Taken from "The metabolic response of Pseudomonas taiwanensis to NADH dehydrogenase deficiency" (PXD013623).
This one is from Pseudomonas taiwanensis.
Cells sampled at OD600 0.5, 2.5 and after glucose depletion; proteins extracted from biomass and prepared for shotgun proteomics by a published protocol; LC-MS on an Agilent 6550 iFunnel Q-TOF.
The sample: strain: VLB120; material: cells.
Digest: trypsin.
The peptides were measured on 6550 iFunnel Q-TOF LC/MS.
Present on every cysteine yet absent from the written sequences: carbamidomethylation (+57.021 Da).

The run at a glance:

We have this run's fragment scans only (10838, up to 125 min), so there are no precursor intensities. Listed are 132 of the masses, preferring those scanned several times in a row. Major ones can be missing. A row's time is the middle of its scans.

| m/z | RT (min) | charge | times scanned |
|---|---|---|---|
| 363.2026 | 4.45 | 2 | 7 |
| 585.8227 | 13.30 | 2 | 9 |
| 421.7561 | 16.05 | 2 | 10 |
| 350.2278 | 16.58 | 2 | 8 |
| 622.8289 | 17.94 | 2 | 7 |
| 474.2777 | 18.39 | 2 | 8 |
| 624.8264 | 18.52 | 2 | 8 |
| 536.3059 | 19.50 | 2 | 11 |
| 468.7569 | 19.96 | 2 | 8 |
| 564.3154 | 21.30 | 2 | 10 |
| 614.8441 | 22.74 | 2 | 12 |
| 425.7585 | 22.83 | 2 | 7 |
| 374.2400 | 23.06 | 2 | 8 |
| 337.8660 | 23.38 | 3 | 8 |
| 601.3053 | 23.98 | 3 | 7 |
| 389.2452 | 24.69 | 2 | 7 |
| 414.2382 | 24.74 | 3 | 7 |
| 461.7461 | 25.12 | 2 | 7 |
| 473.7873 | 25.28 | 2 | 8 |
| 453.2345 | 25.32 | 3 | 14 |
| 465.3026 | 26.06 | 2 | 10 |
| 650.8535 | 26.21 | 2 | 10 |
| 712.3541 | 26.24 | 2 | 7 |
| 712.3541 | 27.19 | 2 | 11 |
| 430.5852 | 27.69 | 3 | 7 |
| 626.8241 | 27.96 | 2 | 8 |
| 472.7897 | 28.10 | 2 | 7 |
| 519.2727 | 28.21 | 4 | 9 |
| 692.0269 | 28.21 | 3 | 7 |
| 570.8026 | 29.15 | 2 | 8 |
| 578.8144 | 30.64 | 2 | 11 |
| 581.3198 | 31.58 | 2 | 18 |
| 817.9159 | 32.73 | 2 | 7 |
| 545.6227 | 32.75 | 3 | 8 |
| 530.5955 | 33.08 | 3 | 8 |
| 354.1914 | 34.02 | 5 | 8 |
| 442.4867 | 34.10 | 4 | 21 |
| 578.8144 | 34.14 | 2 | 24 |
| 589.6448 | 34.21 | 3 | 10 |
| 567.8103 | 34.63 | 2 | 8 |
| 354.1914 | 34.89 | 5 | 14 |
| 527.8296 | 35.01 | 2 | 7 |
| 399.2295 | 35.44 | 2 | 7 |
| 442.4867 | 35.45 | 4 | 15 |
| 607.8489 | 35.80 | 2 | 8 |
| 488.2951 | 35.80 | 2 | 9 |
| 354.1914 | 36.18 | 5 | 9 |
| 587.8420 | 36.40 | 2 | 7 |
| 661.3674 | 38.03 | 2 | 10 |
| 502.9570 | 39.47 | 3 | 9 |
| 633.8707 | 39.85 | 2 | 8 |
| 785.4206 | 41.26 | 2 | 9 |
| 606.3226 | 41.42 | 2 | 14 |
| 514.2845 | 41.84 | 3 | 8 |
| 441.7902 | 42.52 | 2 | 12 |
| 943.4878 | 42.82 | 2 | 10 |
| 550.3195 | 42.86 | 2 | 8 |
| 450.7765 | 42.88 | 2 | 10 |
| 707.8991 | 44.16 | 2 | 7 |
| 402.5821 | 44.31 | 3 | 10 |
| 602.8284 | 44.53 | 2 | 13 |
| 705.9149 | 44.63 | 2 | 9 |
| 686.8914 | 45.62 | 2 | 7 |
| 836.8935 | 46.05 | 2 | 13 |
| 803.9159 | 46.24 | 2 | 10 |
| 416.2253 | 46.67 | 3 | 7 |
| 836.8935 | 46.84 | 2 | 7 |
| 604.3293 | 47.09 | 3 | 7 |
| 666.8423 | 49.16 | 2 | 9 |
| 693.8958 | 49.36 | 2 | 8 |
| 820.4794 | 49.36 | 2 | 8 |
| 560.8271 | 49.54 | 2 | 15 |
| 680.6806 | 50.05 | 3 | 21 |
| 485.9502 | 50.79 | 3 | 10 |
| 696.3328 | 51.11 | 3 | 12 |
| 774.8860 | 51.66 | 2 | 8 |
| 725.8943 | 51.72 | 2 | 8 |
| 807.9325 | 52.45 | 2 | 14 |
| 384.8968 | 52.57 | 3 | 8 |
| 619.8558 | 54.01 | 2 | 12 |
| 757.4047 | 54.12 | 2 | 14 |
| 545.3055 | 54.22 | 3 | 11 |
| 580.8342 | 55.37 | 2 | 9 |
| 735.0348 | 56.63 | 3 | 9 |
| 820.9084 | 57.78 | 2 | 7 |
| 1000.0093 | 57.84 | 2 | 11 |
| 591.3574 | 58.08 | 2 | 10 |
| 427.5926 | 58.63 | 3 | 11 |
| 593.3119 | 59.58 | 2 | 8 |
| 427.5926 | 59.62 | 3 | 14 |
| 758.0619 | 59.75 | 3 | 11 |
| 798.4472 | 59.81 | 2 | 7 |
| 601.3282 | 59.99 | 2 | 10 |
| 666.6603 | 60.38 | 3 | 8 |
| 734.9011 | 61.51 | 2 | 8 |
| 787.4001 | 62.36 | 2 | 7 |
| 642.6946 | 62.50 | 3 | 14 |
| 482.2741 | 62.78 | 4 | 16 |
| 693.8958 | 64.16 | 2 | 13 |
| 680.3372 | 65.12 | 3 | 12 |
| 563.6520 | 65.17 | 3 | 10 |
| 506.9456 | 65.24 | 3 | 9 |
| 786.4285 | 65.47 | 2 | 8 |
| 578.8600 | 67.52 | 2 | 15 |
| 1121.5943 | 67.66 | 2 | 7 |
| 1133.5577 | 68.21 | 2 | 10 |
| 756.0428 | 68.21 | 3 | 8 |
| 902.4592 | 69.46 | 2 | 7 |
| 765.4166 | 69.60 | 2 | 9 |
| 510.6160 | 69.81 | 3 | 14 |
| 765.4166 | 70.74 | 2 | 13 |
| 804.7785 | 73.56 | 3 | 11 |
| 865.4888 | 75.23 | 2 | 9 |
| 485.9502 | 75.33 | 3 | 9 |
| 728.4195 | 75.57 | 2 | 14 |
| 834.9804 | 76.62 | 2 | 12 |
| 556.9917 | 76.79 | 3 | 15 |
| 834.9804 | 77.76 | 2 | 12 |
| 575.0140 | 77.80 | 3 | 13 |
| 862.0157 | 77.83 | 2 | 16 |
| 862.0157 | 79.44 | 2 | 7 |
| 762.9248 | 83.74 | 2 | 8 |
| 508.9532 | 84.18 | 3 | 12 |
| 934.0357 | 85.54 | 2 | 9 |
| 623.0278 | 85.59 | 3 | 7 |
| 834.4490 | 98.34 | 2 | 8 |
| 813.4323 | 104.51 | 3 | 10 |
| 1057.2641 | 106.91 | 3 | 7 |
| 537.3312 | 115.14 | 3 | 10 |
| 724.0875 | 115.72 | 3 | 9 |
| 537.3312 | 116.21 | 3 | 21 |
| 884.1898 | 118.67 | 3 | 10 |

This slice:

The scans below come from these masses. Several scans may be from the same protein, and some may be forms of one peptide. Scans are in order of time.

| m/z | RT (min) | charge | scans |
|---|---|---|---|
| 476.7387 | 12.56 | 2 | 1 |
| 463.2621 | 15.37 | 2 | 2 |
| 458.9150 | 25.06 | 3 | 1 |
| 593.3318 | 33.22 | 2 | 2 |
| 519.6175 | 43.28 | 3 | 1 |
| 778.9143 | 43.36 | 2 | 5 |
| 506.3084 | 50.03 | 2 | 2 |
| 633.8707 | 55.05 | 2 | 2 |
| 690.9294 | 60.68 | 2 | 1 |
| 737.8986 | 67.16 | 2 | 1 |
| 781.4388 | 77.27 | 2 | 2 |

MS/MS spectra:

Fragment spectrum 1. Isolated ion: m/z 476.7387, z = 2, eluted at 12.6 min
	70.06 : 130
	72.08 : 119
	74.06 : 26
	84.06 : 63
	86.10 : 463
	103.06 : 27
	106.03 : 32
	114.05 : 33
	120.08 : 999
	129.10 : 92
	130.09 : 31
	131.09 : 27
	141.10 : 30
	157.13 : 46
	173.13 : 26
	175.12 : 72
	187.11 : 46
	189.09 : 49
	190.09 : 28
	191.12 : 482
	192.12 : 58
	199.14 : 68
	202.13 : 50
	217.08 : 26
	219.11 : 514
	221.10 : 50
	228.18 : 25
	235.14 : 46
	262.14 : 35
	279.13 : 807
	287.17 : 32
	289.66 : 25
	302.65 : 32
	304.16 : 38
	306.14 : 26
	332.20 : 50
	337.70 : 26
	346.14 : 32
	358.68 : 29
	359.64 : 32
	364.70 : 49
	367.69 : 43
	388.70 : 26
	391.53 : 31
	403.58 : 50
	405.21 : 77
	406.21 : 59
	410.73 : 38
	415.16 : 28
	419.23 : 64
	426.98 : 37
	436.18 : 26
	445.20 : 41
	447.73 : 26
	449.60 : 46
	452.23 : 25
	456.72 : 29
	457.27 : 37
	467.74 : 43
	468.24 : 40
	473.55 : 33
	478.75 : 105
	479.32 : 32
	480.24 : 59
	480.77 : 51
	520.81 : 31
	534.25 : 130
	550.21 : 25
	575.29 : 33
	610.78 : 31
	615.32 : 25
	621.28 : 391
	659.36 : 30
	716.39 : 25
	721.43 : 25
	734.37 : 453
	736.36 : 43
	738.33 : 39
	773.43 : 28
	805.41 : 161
Explained peaks:
* 175.12 = y1 +R
* 304.16 = y2 +E
* 405.21 = y3 +T
* 534.25 = y4 +E
* 621.28 = y5 +S
* 734.37 = y6 +L
* 367.69 = y6^2+
* 805.41 = y7 +A
* 219.11 = b2 +FA
* 332.20 = b3 +L
* 419.23 = b4 +S
* 358.68 = y6-H2O^2+
* 191.12 = a2
* 467.74 = p-H2O^2+
* 74.06 = imm T
* 86.10 = imm L/I
* 120.08 = imm F
* 192.12 = a2 isotope
Match: FALSETER
ID confidence: high, 99%
Other candidates: none close
From: NADH-quinone oxidoreductase subunit E (nuoE, A0ABR6V0X3)

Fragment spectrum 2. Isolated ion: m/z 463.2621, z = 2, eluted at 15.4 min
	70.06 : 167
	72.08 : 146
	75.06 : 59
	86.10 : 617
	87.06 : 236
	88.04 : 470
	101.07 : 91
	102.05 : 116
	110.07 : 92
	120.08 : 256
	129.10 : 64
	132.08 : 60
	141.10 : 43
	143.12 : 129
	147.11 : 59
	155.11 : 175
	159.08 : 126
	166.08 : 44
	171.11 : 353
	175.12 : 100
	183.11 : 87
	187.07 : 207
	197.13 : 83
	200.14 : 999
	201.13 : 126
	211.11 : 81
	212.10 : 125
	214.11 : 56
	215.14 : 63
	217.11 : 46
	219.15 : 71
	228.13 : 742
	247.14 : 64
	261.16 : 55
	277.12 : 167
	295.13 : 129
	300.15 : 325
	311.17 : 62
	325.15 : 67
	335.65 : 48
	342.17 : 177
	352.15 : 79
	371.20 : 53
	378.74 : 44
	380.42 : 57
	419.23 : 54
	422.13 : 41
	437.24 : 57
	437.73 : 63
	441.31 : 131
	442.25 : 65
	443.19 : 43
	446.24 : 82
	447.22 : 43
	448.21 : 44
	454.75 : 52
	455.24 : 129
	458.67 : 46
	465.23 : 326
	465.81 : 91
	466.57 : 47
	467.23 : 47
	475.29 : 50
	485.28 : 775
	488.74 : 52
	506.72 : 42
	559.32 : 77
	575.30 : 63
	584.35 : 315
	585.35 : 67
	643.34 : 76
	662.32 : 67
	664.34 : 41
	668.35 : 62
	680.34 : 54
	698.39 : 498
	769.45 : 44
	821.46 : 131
Explained peaks:
* 175.12 = y1 +R
* 485.28 = y4 +PNV
* 584.35 = y5 +V
* 698.39 = y6 +N
* 228.13 = b2 +NL
* 342.17 = b3 +N
* 371.20 = y3-NH3
* 211.11 = b2-NH3
* 325.15 = b3-NH3
* 200.14 = a2
* 454.75 = p-NH3^2+
* 197.13 = int. VP
* 212.10 = int. PN
* 70.06 = imm P
* 72.08 = imm V
* 86.10 = imm L/I
Match: NLNVPNVR
ID confidence: fairly high, 85%
Other candidates: anything else [very low, 15%]
From: Saccharopine dehydrogenase family protein (HU747_06530, A0ABR6V4U1)

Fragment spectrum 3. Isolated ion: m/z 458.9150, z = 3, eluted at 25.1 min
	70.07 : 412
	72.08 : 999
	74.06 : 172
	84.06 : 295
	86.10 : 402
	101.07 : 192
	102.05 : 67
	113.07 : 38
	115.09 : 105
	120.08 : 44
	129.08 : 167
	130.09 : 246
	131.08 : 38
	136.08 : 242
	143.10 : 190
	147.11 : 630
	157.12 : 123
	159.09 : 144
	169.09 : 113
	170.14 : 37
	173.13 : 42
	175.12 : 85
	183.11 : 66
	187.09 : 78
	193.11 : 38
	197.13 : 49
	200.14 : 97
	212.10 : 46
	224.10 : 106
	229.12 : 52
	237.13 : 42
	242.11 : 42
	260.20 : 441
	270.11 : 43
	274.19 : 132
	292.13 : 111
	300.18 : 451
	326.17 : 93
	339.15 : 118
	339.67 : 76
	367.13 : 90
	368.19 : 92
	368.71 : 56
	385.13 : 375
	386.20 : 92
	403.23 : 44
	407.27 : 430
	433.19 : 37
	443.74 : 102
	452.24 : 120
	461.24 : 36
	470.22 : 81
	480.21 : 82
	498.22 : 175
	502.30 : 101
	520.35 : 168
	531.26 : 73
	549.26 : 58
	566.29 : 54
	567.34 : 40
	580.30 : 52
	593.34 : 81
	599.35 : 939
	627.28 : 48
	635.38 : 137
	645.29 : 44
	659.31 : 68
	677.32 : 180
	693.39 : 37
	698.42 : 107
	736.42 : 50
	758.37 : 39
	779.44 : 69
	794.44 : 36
Explained peaks: -
Match: no confident match

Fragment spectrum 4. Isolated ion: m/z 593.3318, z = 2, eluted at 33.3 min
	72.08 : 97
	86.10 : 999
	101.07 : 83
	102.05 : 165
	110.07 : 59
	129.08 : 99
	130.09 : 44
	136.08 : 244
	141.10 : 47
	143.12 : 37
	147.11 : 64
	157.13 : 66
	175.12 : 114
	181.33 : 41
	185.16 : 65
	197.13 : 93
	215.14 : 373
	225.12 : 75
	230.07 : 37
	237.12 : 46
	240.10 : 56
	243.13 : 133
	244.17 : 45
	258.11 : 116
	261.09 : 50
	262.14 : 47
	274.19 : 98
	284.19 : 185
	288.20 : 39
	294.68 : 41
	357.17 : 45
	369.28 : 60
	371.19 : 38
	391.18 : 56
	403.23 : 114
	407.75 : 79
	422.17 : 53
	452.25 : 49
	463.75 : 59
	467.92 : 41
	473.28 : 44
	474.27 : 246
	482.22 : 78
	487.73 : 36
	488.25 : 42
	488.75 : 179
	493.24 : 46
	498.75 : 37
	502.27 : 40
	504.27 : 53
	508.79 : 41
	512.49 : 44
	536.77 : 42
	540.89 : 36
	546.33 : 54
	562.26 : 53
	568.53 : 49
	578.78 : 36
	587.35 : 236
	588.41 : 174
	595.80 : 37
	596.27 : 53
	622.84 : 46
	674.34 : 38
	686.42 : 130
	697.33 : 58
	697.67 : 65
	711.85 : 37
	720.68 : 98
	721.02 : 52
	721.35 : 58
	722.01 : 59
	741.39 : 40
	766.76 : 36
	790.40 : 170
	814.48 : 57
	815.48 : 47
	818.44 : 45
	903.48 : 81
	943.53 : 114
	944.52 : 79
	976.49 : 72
Explained peaks:
* 175.12 = y1 +R
* 274.19 = y2 +V
* 403.23 = y3 +E
* 474.27 = y4 +A
* 587.35 = y5 +L
* 686.42 = y6 +V
* 814.48 = y7 +Q
* 407.75 = y7^2+
* 943.53 = y8 +E
* 243.13 = b2 +EI
* 463.75 = y8-NH3^2+
* 225.12 = b2-H2O
* 482.22 = b4-H2O
* 102.05 = a1
* 215.14 = a2
* 240.10 = int. EQ-H2O
* 258.11 = int. EQ
* 284.19 = int. VLA
* 371.19 = int. IEQ
* 72.08 = imm V
* 86.10 = imm L/I
* 101.07 = imm Q
Match: EIEQVLAEVR
ID confidence: fairly high, 90%
Other candidates: none close
From: NAD-glutamate dehydrogenase (ICN73_14590, A0A7L9G9T2)

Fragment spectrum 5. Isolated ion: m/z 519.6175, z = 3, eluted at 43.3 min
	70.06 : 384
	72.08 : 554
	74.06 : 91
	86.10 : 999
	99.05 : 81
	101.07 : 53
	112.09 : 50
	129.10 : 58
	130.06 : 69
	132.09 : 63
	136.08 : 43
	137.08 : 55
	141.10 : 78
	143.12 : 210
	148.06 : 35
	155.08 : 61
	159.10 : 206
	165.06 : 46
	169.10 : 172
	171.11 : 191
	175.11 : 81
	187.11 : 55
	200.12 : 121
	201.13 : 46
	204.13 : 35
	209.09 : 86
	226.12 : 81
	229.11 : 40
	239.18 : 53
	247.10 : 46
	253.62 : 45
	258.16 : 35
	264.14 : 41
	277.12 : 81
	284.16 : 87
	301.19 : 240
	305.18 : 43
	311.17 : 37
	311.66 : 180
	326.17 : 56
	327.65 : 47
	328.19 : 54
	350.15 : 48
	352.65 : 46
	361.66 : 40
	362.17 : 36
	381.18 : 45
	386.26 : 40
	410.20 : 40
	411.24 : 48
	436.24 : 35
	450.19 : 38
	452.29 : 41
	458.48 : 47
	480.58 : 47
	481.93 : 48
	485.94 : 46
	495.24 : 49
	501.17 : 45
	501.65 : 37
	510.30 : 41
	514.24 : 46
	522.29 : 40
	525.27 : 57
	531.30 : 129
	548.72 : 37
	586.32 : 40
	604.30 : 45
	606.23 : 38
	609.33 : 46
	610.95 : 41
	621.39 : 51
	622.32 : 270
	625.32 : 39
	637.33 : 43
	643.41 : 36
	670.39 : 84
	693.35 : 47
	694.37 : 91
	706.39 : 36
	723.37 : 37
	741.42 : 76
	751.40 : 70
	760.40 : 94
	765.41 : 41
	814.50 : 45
Explained peaks:
* 74.06 = y1^2+ +K
* 305.18 = y3 +TG
* 525.27 = y5 +GY
* 622.32 = y6 +P
* 311.66 = y6^2+
* 693.35 = y7 +A
* 637.33 = y13^2+
* 171.11 = b2 +AV
* 751.40 = b8
* 187.11 = y2-NH3
* 226.12 = y4-NH3^2+
* 604.30 = y6-H2O
* 143.12 = a2
* 141.10 = int. PA-CO
* 155.08 = int. PG
* 169.10 = int. PA
* 326.17 = int. LPD
* 381.18 = int. PDPA
* 70.06 = imm P
* 72.08 = imm V
* 86.10 = imm L/I
* 136.08 = imm Y
Match: AVLPDPASLAPGYTGK
ID confidence: fairly high, 90%
Other candidates: none close
From: Saccharopine dehydrogenase family protein (HU747_06530, A0ABR6V4U1)

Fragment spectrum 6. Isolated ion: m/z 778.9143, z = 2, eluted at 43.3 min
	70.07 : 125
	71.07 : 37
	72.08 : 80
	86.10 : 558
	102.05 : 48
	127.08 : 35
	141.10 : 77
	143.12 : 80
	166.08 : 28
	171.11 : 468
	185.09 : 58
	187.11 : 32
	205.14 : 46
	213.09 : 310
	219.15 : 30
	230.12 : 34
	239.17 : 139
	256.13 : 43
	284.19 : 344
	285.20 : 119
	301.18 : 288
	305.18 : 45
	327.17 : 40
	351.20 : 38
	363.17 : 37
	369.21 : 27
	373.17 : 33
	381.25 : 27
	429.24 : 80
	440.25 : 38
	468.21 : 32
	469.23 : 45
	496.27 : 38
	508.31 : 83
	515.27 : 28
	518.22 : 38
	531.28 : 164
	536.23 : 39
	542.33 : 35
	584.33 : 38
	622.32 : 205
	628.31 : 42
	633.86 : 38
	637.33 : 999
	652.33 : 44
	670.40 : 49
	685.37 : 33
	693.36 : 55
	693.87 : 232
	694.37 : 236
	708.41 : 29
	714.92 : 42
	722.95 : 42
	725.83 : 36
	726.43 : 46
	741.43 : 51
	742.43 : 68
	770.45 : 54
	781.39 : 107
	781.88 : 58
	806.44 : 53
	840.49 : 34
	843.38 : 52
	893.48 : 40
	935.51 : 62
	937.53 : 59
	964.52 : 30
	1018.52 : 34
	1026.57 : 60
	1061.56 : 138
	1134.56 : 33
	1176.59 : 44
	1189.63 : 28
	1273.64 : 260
The same neutral mass as scan 5, at another charge and at about the same time. Shared peaks include scan 5's b2, y3, y6, y7 and y13^2+.
Explained peaks:
* 305.18 = y3 +TGK
* 622.32 = y6 +PGY
* 693.36 = y7 +A
* 806.44 = y8 +L
* 893.48 = y9 +S
* 964.52 = y10 +A
* 1061.56 = y11 +P
* 531.28 = y11^2+
* 1176.59 = y12 +D
* 1273.64 = y13 +P
* 637.33 = y13^2+
* 693.87 = y14^2+ +L
* 171.11 = b2 +AV
* 381.25 = b4 +LP
* 496.27 = b5 +D
* 935.51 = b10
* 187.11 = y2-NH3
* 628.31 = y13-H2O^2+
* 685.37 = y14-NH3^2+
* 143.12 = a2
* 185.09 = int. PD-CO
* 213.09 = int. PD
* 256.13 = int. PAS
* 369.21 = int. PASL
* 440.25 = int. PASLA
* 468.21 = int. PDPAS
* 70.07 = imm P
* 72.08 = imm V
* 86.10 = imm L/I
* 694.37 = y14^2+ isotope
Match: AVLPDPASLAPGYTGK
ID confidence: high, 99%
Other candidates: none close
From: Saccharopine dehydrogenase family protein (HU747_06530, A0ABR6V4U1)

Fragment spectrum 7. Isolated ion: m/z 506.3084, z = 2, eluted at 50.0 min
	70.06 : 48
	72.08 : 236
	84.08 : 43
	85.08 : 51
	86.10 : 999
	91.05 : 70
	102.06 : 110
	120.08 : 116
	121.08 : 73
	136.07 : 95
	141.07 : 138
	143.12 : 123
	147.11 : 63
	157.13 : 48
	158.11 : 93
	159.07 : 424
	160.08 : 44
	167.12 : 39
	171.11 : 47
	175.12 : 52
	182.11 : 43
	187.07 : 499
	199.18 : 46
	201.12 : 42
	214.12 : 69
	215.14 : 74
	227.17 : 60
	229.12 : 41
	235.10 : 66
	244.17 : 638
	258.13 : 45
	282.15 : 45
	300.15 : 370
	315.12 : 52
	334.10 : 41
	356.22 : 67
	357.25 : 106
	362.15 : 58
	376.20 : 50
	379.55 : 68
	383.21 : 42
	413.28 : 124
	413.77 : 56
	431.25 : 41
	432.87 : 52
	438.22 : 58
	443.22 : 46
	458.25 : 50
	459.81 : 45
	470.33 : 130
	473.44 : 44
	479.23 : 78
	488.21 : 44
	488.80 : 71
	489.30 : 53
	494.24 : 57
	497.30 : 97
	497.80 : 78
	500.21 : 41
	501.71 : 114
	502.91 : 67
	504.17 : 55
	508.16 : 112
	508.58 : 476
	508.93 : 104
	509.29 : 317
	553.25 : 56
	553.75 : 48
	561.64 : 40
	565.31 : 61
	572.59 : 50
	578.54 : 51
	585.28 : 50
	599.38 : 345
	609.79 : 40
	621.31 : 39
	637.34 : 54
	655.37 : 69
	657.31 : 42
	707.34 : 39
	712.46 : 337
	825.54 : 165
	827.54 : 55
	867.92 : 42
Explained peaks:
* 147.11 = y1 +K
* 244.17 = y2 +P
* 357.25 = y3 +L
* 470.33 = y4 +L
* 599.38 = y5 +E
* 712.46 = y6 +L
* 825.54 = y7 +L
* 413.28 = y7^2+
* 187.07 = b2 +GE
* 300.15 = b3 +L
* 655.37 = b6 +LEL
* 282.15 = b3-H2O
* 159.07 = a2
* 497.30 = p-H2O^2+
* 497.80 = p-NH3^2+
* 356.22 = int. ELL
* 70.06 = imm P
* 84.08 = imm K-NH3
* 86.10 = imm L/I
* 102.06 = imm E
* 160.08 = a2 isotope
Match: GELLELLPK
ID confidence: high, 99%
Other candidates: none close
From: NAD-glutamate dehydrogenase (ICN73_14590, A0A7L9G9T2)

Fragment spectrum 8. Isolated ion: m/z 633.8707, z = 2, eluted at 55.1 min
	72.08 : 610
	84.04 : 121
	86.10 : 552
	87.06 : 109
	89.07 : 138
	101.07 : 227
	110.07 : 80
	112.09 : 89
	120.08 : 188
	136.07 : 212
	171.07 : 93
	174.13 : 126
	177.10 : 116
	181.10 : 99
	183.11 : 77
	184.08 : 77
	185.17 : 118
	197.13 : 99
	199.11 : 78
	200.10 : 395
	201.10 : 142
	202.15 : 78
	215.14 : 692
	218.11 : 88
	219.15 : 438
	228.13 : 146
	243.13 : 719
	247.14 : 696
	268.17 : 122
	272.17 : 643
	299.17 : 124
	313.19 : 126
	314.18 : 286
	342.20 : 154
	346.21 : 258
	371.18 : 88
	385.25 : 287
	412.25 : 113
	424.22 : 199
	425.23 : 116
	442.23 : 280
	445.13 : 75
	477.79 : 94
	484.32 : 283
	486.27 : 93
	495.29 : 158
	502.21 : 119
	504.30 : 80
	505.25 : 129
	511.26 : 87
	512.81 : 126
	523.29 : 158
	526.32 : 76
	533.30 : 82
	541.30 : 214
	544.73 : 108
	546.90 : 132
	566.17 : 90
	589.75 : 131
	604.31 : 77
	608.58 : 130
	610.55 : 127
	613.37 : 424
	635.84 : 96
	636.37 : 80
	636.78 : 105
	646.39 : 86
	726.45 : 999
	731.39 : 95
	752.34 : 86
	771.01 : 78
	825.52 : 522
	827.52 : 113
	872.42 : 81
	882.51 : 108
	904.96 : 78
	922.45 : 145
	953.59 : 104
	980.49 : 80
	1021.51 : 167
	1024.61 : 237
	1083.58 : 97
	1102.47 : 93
Explained peaks:
* 272.17 = y2 +PR
* 385.25 = y3 +L
* 484.32 = y4 +V
* 613.37 = y5 +E
* 726.45 = y6 +L
* 825.52 = y7 +V
* 953.59 = y8 +Q
* 1024.61 = y9 +A
* 512.81 = y9^2+
* 243.13 = b2 +EL
* 442.23 = b4 +AQ
* 541.30 = b5 +V
* 882.51 = b8 +LEV
* 504.30 = y9-NH3^2+
* 424.22 = b4-H2O
* 523.29 = b5-H2O
* 636.37 = b6-H2O
* 215.14 = a2
* 200.10 = int. AQ
* 228.13 = int. QV
* 299.17 = int. AQV
* 313.19 = int. LAQ
* 342.20 = int. VLE
* 412.25 = int. LAQV
* 72.08 = imm V
* 86.10 = imm L/I
* 101.07 = imm Q
* 112.09 = imm R-NH3
Match: ELAQVLEVLPR
ID confidence: high, 99%
Other candidates: none close
From: NAD-glutamate dehydrogenase (ICN73_14590, A0A7L9G9T2)

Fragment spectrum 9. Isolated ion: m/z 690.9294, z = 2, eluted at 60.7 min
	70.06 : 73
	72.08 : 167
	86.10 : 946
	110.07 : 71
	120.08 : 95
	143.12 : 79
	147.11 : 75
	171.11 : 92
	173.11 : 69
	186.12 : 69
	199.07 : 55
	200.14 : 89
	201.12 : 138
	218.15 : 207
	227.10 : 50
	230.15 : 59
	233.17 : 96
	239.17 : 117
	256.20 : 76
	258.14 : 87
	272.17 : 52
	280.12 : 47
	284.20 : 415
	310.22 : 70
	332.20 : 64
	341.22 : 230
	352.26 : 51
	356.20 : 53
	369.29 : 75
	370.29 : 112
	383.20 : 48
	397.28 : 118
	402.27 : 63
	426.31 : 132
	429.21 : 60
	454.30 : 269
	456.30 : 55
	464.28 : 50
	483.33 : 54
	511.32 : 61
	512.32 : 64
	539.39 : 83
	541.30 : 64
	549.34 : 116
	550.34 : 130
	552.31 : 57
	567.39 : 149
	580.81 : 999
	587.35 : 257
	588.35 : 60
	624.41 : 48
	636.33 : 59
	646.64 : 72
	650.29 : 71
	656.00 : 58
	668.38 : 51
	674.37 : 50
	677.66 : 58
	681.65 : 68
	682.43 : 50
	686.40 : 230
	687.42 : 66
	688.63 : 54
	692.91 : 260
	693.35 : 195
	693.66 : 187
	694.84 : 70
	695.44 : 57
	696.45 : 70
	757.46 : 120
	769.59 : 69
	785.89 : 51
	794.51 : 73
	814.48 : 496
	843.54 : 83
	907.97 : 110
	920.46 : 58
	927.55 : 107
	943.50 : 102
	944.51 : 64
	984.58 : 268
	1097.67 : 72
Explained peaks:
* 147.11 = y1 +K
* 218.15 = y2 +A
* 402.27 = y4 +AI
* 587.35 = y6 +GQ
* 757.46 = y8 +AV
* 814.48 = y9 +G
* 927.55 = y10 +L
* 464.28 = y10^2+
* 984.58 = y11 +G
* 1097.67 = y12 +L
* 549.34 = y12^2+
* 171.11 = b2 +LG
* 284.20 = b3 +I
* 397.28 = b4 +L
* 454.30 = b5 +G
* 567.39 = b6 +L
* 624.41 = b7 +G
* 695.44 = b8 +A
* 794.51 = b9 +V
* 200.14 = y2-H2O
* 201.12 = y2-NH3
* 143.12 = a2
* 256.20 = a3
* 369.29 = a4
* 426.31 = a5
* 539.39 = a6
* 682.43 = p-NH3^2+
* 341.22 = int. GILG
* 72.08 = imm V
* 86.10 = imm L/I
Match: LGILGLGAVGQAIAK
ID confidence: high, 99%
Other candidates: none close
From: 2-hydroxyacid dehydrogenase (HU747_17180, A0ABR6VBP4)

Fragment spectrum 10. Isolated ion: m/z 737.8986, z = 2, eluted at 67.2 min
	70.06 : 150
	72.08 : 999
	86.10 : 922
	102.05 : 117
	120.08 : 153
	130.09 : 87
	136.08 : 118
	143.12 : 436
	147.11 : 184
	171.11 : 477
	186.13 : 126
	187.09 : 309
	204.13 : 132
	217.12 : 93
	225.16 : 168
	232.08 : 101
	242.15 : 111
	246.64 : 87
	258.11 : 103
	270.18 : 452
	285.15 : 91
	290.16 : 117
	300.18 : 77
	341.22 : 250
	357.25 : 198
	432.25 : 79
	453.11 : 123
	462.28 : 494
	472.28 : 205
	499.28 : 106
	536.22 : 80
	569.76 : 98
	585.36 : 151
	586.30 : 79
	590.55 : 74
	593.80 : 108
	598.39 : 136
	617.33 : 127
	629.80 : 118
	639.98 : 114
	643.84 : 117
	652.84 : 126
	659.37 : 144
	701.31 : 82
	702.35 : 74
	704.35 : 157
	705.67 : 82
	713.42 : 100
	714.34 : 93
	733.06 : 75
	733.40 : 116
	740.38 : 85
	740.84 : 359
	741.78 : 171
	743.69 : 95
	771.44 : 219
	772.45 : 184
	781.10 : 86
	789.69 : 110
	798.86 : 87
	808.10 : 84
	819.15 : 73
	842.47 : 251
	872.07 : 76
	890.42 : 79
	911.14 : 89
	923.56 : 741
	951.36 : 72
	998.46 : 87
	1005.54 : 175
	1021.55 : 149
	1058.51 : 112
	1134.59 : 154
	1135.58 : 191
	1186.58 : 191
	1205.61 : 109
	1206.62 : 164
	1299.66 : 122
Explained peaks:
* 147.11 = y1 +K
* 357.25 = y3 +PL
* 472.28 = y4 +D
* 585.36 = y5 +L
* 771.44 = y6 +W
* 842.47 = y7 +A
* 1005.54 = y8 +Y
* 1134.59 = y9 +E
* 1205.61 = y10 +A
* 652.84 = y11^2+ +V
* 171.11 = b2 +GL
* 270.18 = b3 +V
* 341.22 = b4 +A
* 704.35 = b7 +EYA
* 890.42 = b8 +W
* 130.09 = y1-NH3
* 643.84 = y11-H2O^2+
* 143.12 = a2
* 70.06 = imm P
* 72.08 = imm V
* 86.10 = imm L/I
* 102.05 = imm E
* 136.08 = imm Y
Match: GLVAEYAWLDPLK
ID confidence: high, 99%
Other candidates: none close
From: Glycerophosphodiester phosphodiesterase (ICN73_14945, A0A7L9GA46)

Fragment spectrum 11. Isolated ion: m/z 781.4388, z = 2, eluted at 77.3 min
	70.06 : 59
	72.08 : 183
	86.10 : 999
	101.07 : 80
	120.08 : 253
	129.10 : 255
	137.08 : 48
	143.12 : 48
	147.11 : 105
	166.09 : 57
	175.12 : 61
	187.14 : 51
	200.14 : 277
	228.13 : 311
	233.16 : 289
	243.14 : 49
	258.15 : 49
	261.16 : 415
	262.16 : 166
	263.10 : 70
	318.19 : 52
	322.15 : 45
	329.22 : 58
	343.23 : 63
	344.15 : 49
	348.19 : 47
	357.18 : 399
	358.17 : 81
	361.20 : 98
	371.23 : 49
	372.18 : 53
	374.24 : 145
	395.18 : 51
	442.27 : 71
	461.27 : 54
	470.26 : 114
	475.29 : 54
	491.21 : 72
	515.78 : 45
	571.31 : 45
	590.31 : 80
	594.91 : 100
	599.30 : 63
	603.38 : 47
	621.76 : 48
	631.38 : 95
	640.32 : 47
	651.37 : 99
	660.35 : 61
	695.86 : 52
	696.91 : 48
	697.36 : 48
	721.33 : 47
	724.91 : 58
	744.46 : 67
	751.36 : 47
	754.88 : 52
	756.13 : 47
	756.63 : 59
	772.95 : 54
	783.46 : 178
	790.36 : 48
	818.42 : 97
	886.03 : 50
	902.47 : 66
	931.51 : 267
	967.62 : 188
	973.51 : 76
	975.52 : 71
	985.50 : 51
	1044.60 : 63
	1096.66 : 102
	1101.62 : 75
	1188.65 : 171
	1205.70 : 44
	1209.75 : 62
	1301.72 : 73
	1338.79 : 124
Explained peaks:
* 147.11 = y1 +K
* 590.31 = y5
* 818.42 = y7 +DI
* 931.51 = y8 +L
* 1044.60 = y9 +L
* 1101.62 = y10 +G
* 1301.72 = y12 +IS
* 651.37 = y12^2+
* 724.91 = y13^2+ +F
* 261.16 = b2 +IF
* 374.24 = b3 +I
* 461.27 = b4 +S
* 631.38 = b6 +GL
* 744.46 = b7 +L
* 1188.65 = b11
* 129.10 = y1-H2O
* 233.16 = a2
* 603.38 = a6
* 772.95 = p-NH3^2+
* 200.14 = int. NL-CO
* 228.13 = int. NL
* 258.15 = int. ISG
* 371.23 = int. ISGL
* 86.10 = imm L/I
* 120.08 = imm F
Match: IFISGLLDITDNLK
ID confidence: high, 99%
Other candidates: none close
From: NAD-glutamate dehydrogenase (ICN73_14590, A0A7L9G9T2)

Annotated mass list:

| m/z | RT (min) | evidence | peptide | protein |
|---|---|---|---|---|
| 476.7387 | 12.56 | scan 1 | FALSETER | nuoE |
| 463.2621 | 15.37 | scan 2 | NLNVPNVR | Saccharopine dehydrogenase family protein (A0ABR6V4U1) |
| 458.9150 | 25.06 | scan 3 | unknown | - |
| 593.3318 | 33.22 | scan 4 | EIEQVLAEVR | NAD-glutamate dehydrogenase (A0A7L9G9T2) |
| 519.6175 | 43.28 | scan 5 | AVLPDPASLAPGYTGK | Saccharopine dehydrogenase family protein (A0ABR6V4U1) |
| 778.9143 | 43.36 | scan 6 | AVLPDPASLAPGYTGK | Saccharopine dehydrogenase family protein (A0ABR6V4U1) |
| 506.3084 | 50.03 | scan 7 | GELLELLPK | NAD-glutamate dehydrogenase (A0A7L9G9T2) |
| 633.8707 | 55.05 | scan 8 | ELAQVLEVLPR | NAD-glutamate dehydrogenase (A0A7L9G9T2) |
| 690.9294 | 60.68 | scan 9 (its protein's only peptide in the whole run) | LGILGLGAVGQAIAK | 2-hydroxyacid dehydrogenase (A0ABR6VBP4) (rests on one peptide) |
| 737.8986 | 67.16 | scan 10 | GLVAEYAWLDPLK | Glycerophosphodiester phosphodiesterase (A0A7L9GA46) |
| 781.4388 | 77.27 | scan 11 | IFISGLLDITDNLK | NAD-glutamate dehydrogenase (A0A7L9G9T2) |

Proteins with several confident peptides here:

- Scans 2, 5 and 6: 2 peptides of Saccharopine dehydrogenase family protein (HU747_06530, A0ABR6V4U1). These scans cover residues 249-256 and 299-314 of its 414 residues.
- Scans 4, 7, 8 and 11: 4 peptides of NAD-glutamate dehydrogenase (ICN73_14590, A0A7L9G9T2). These scans cover residues 137-145, 177-186, 369-379 and 879-892 of its 1621 residues.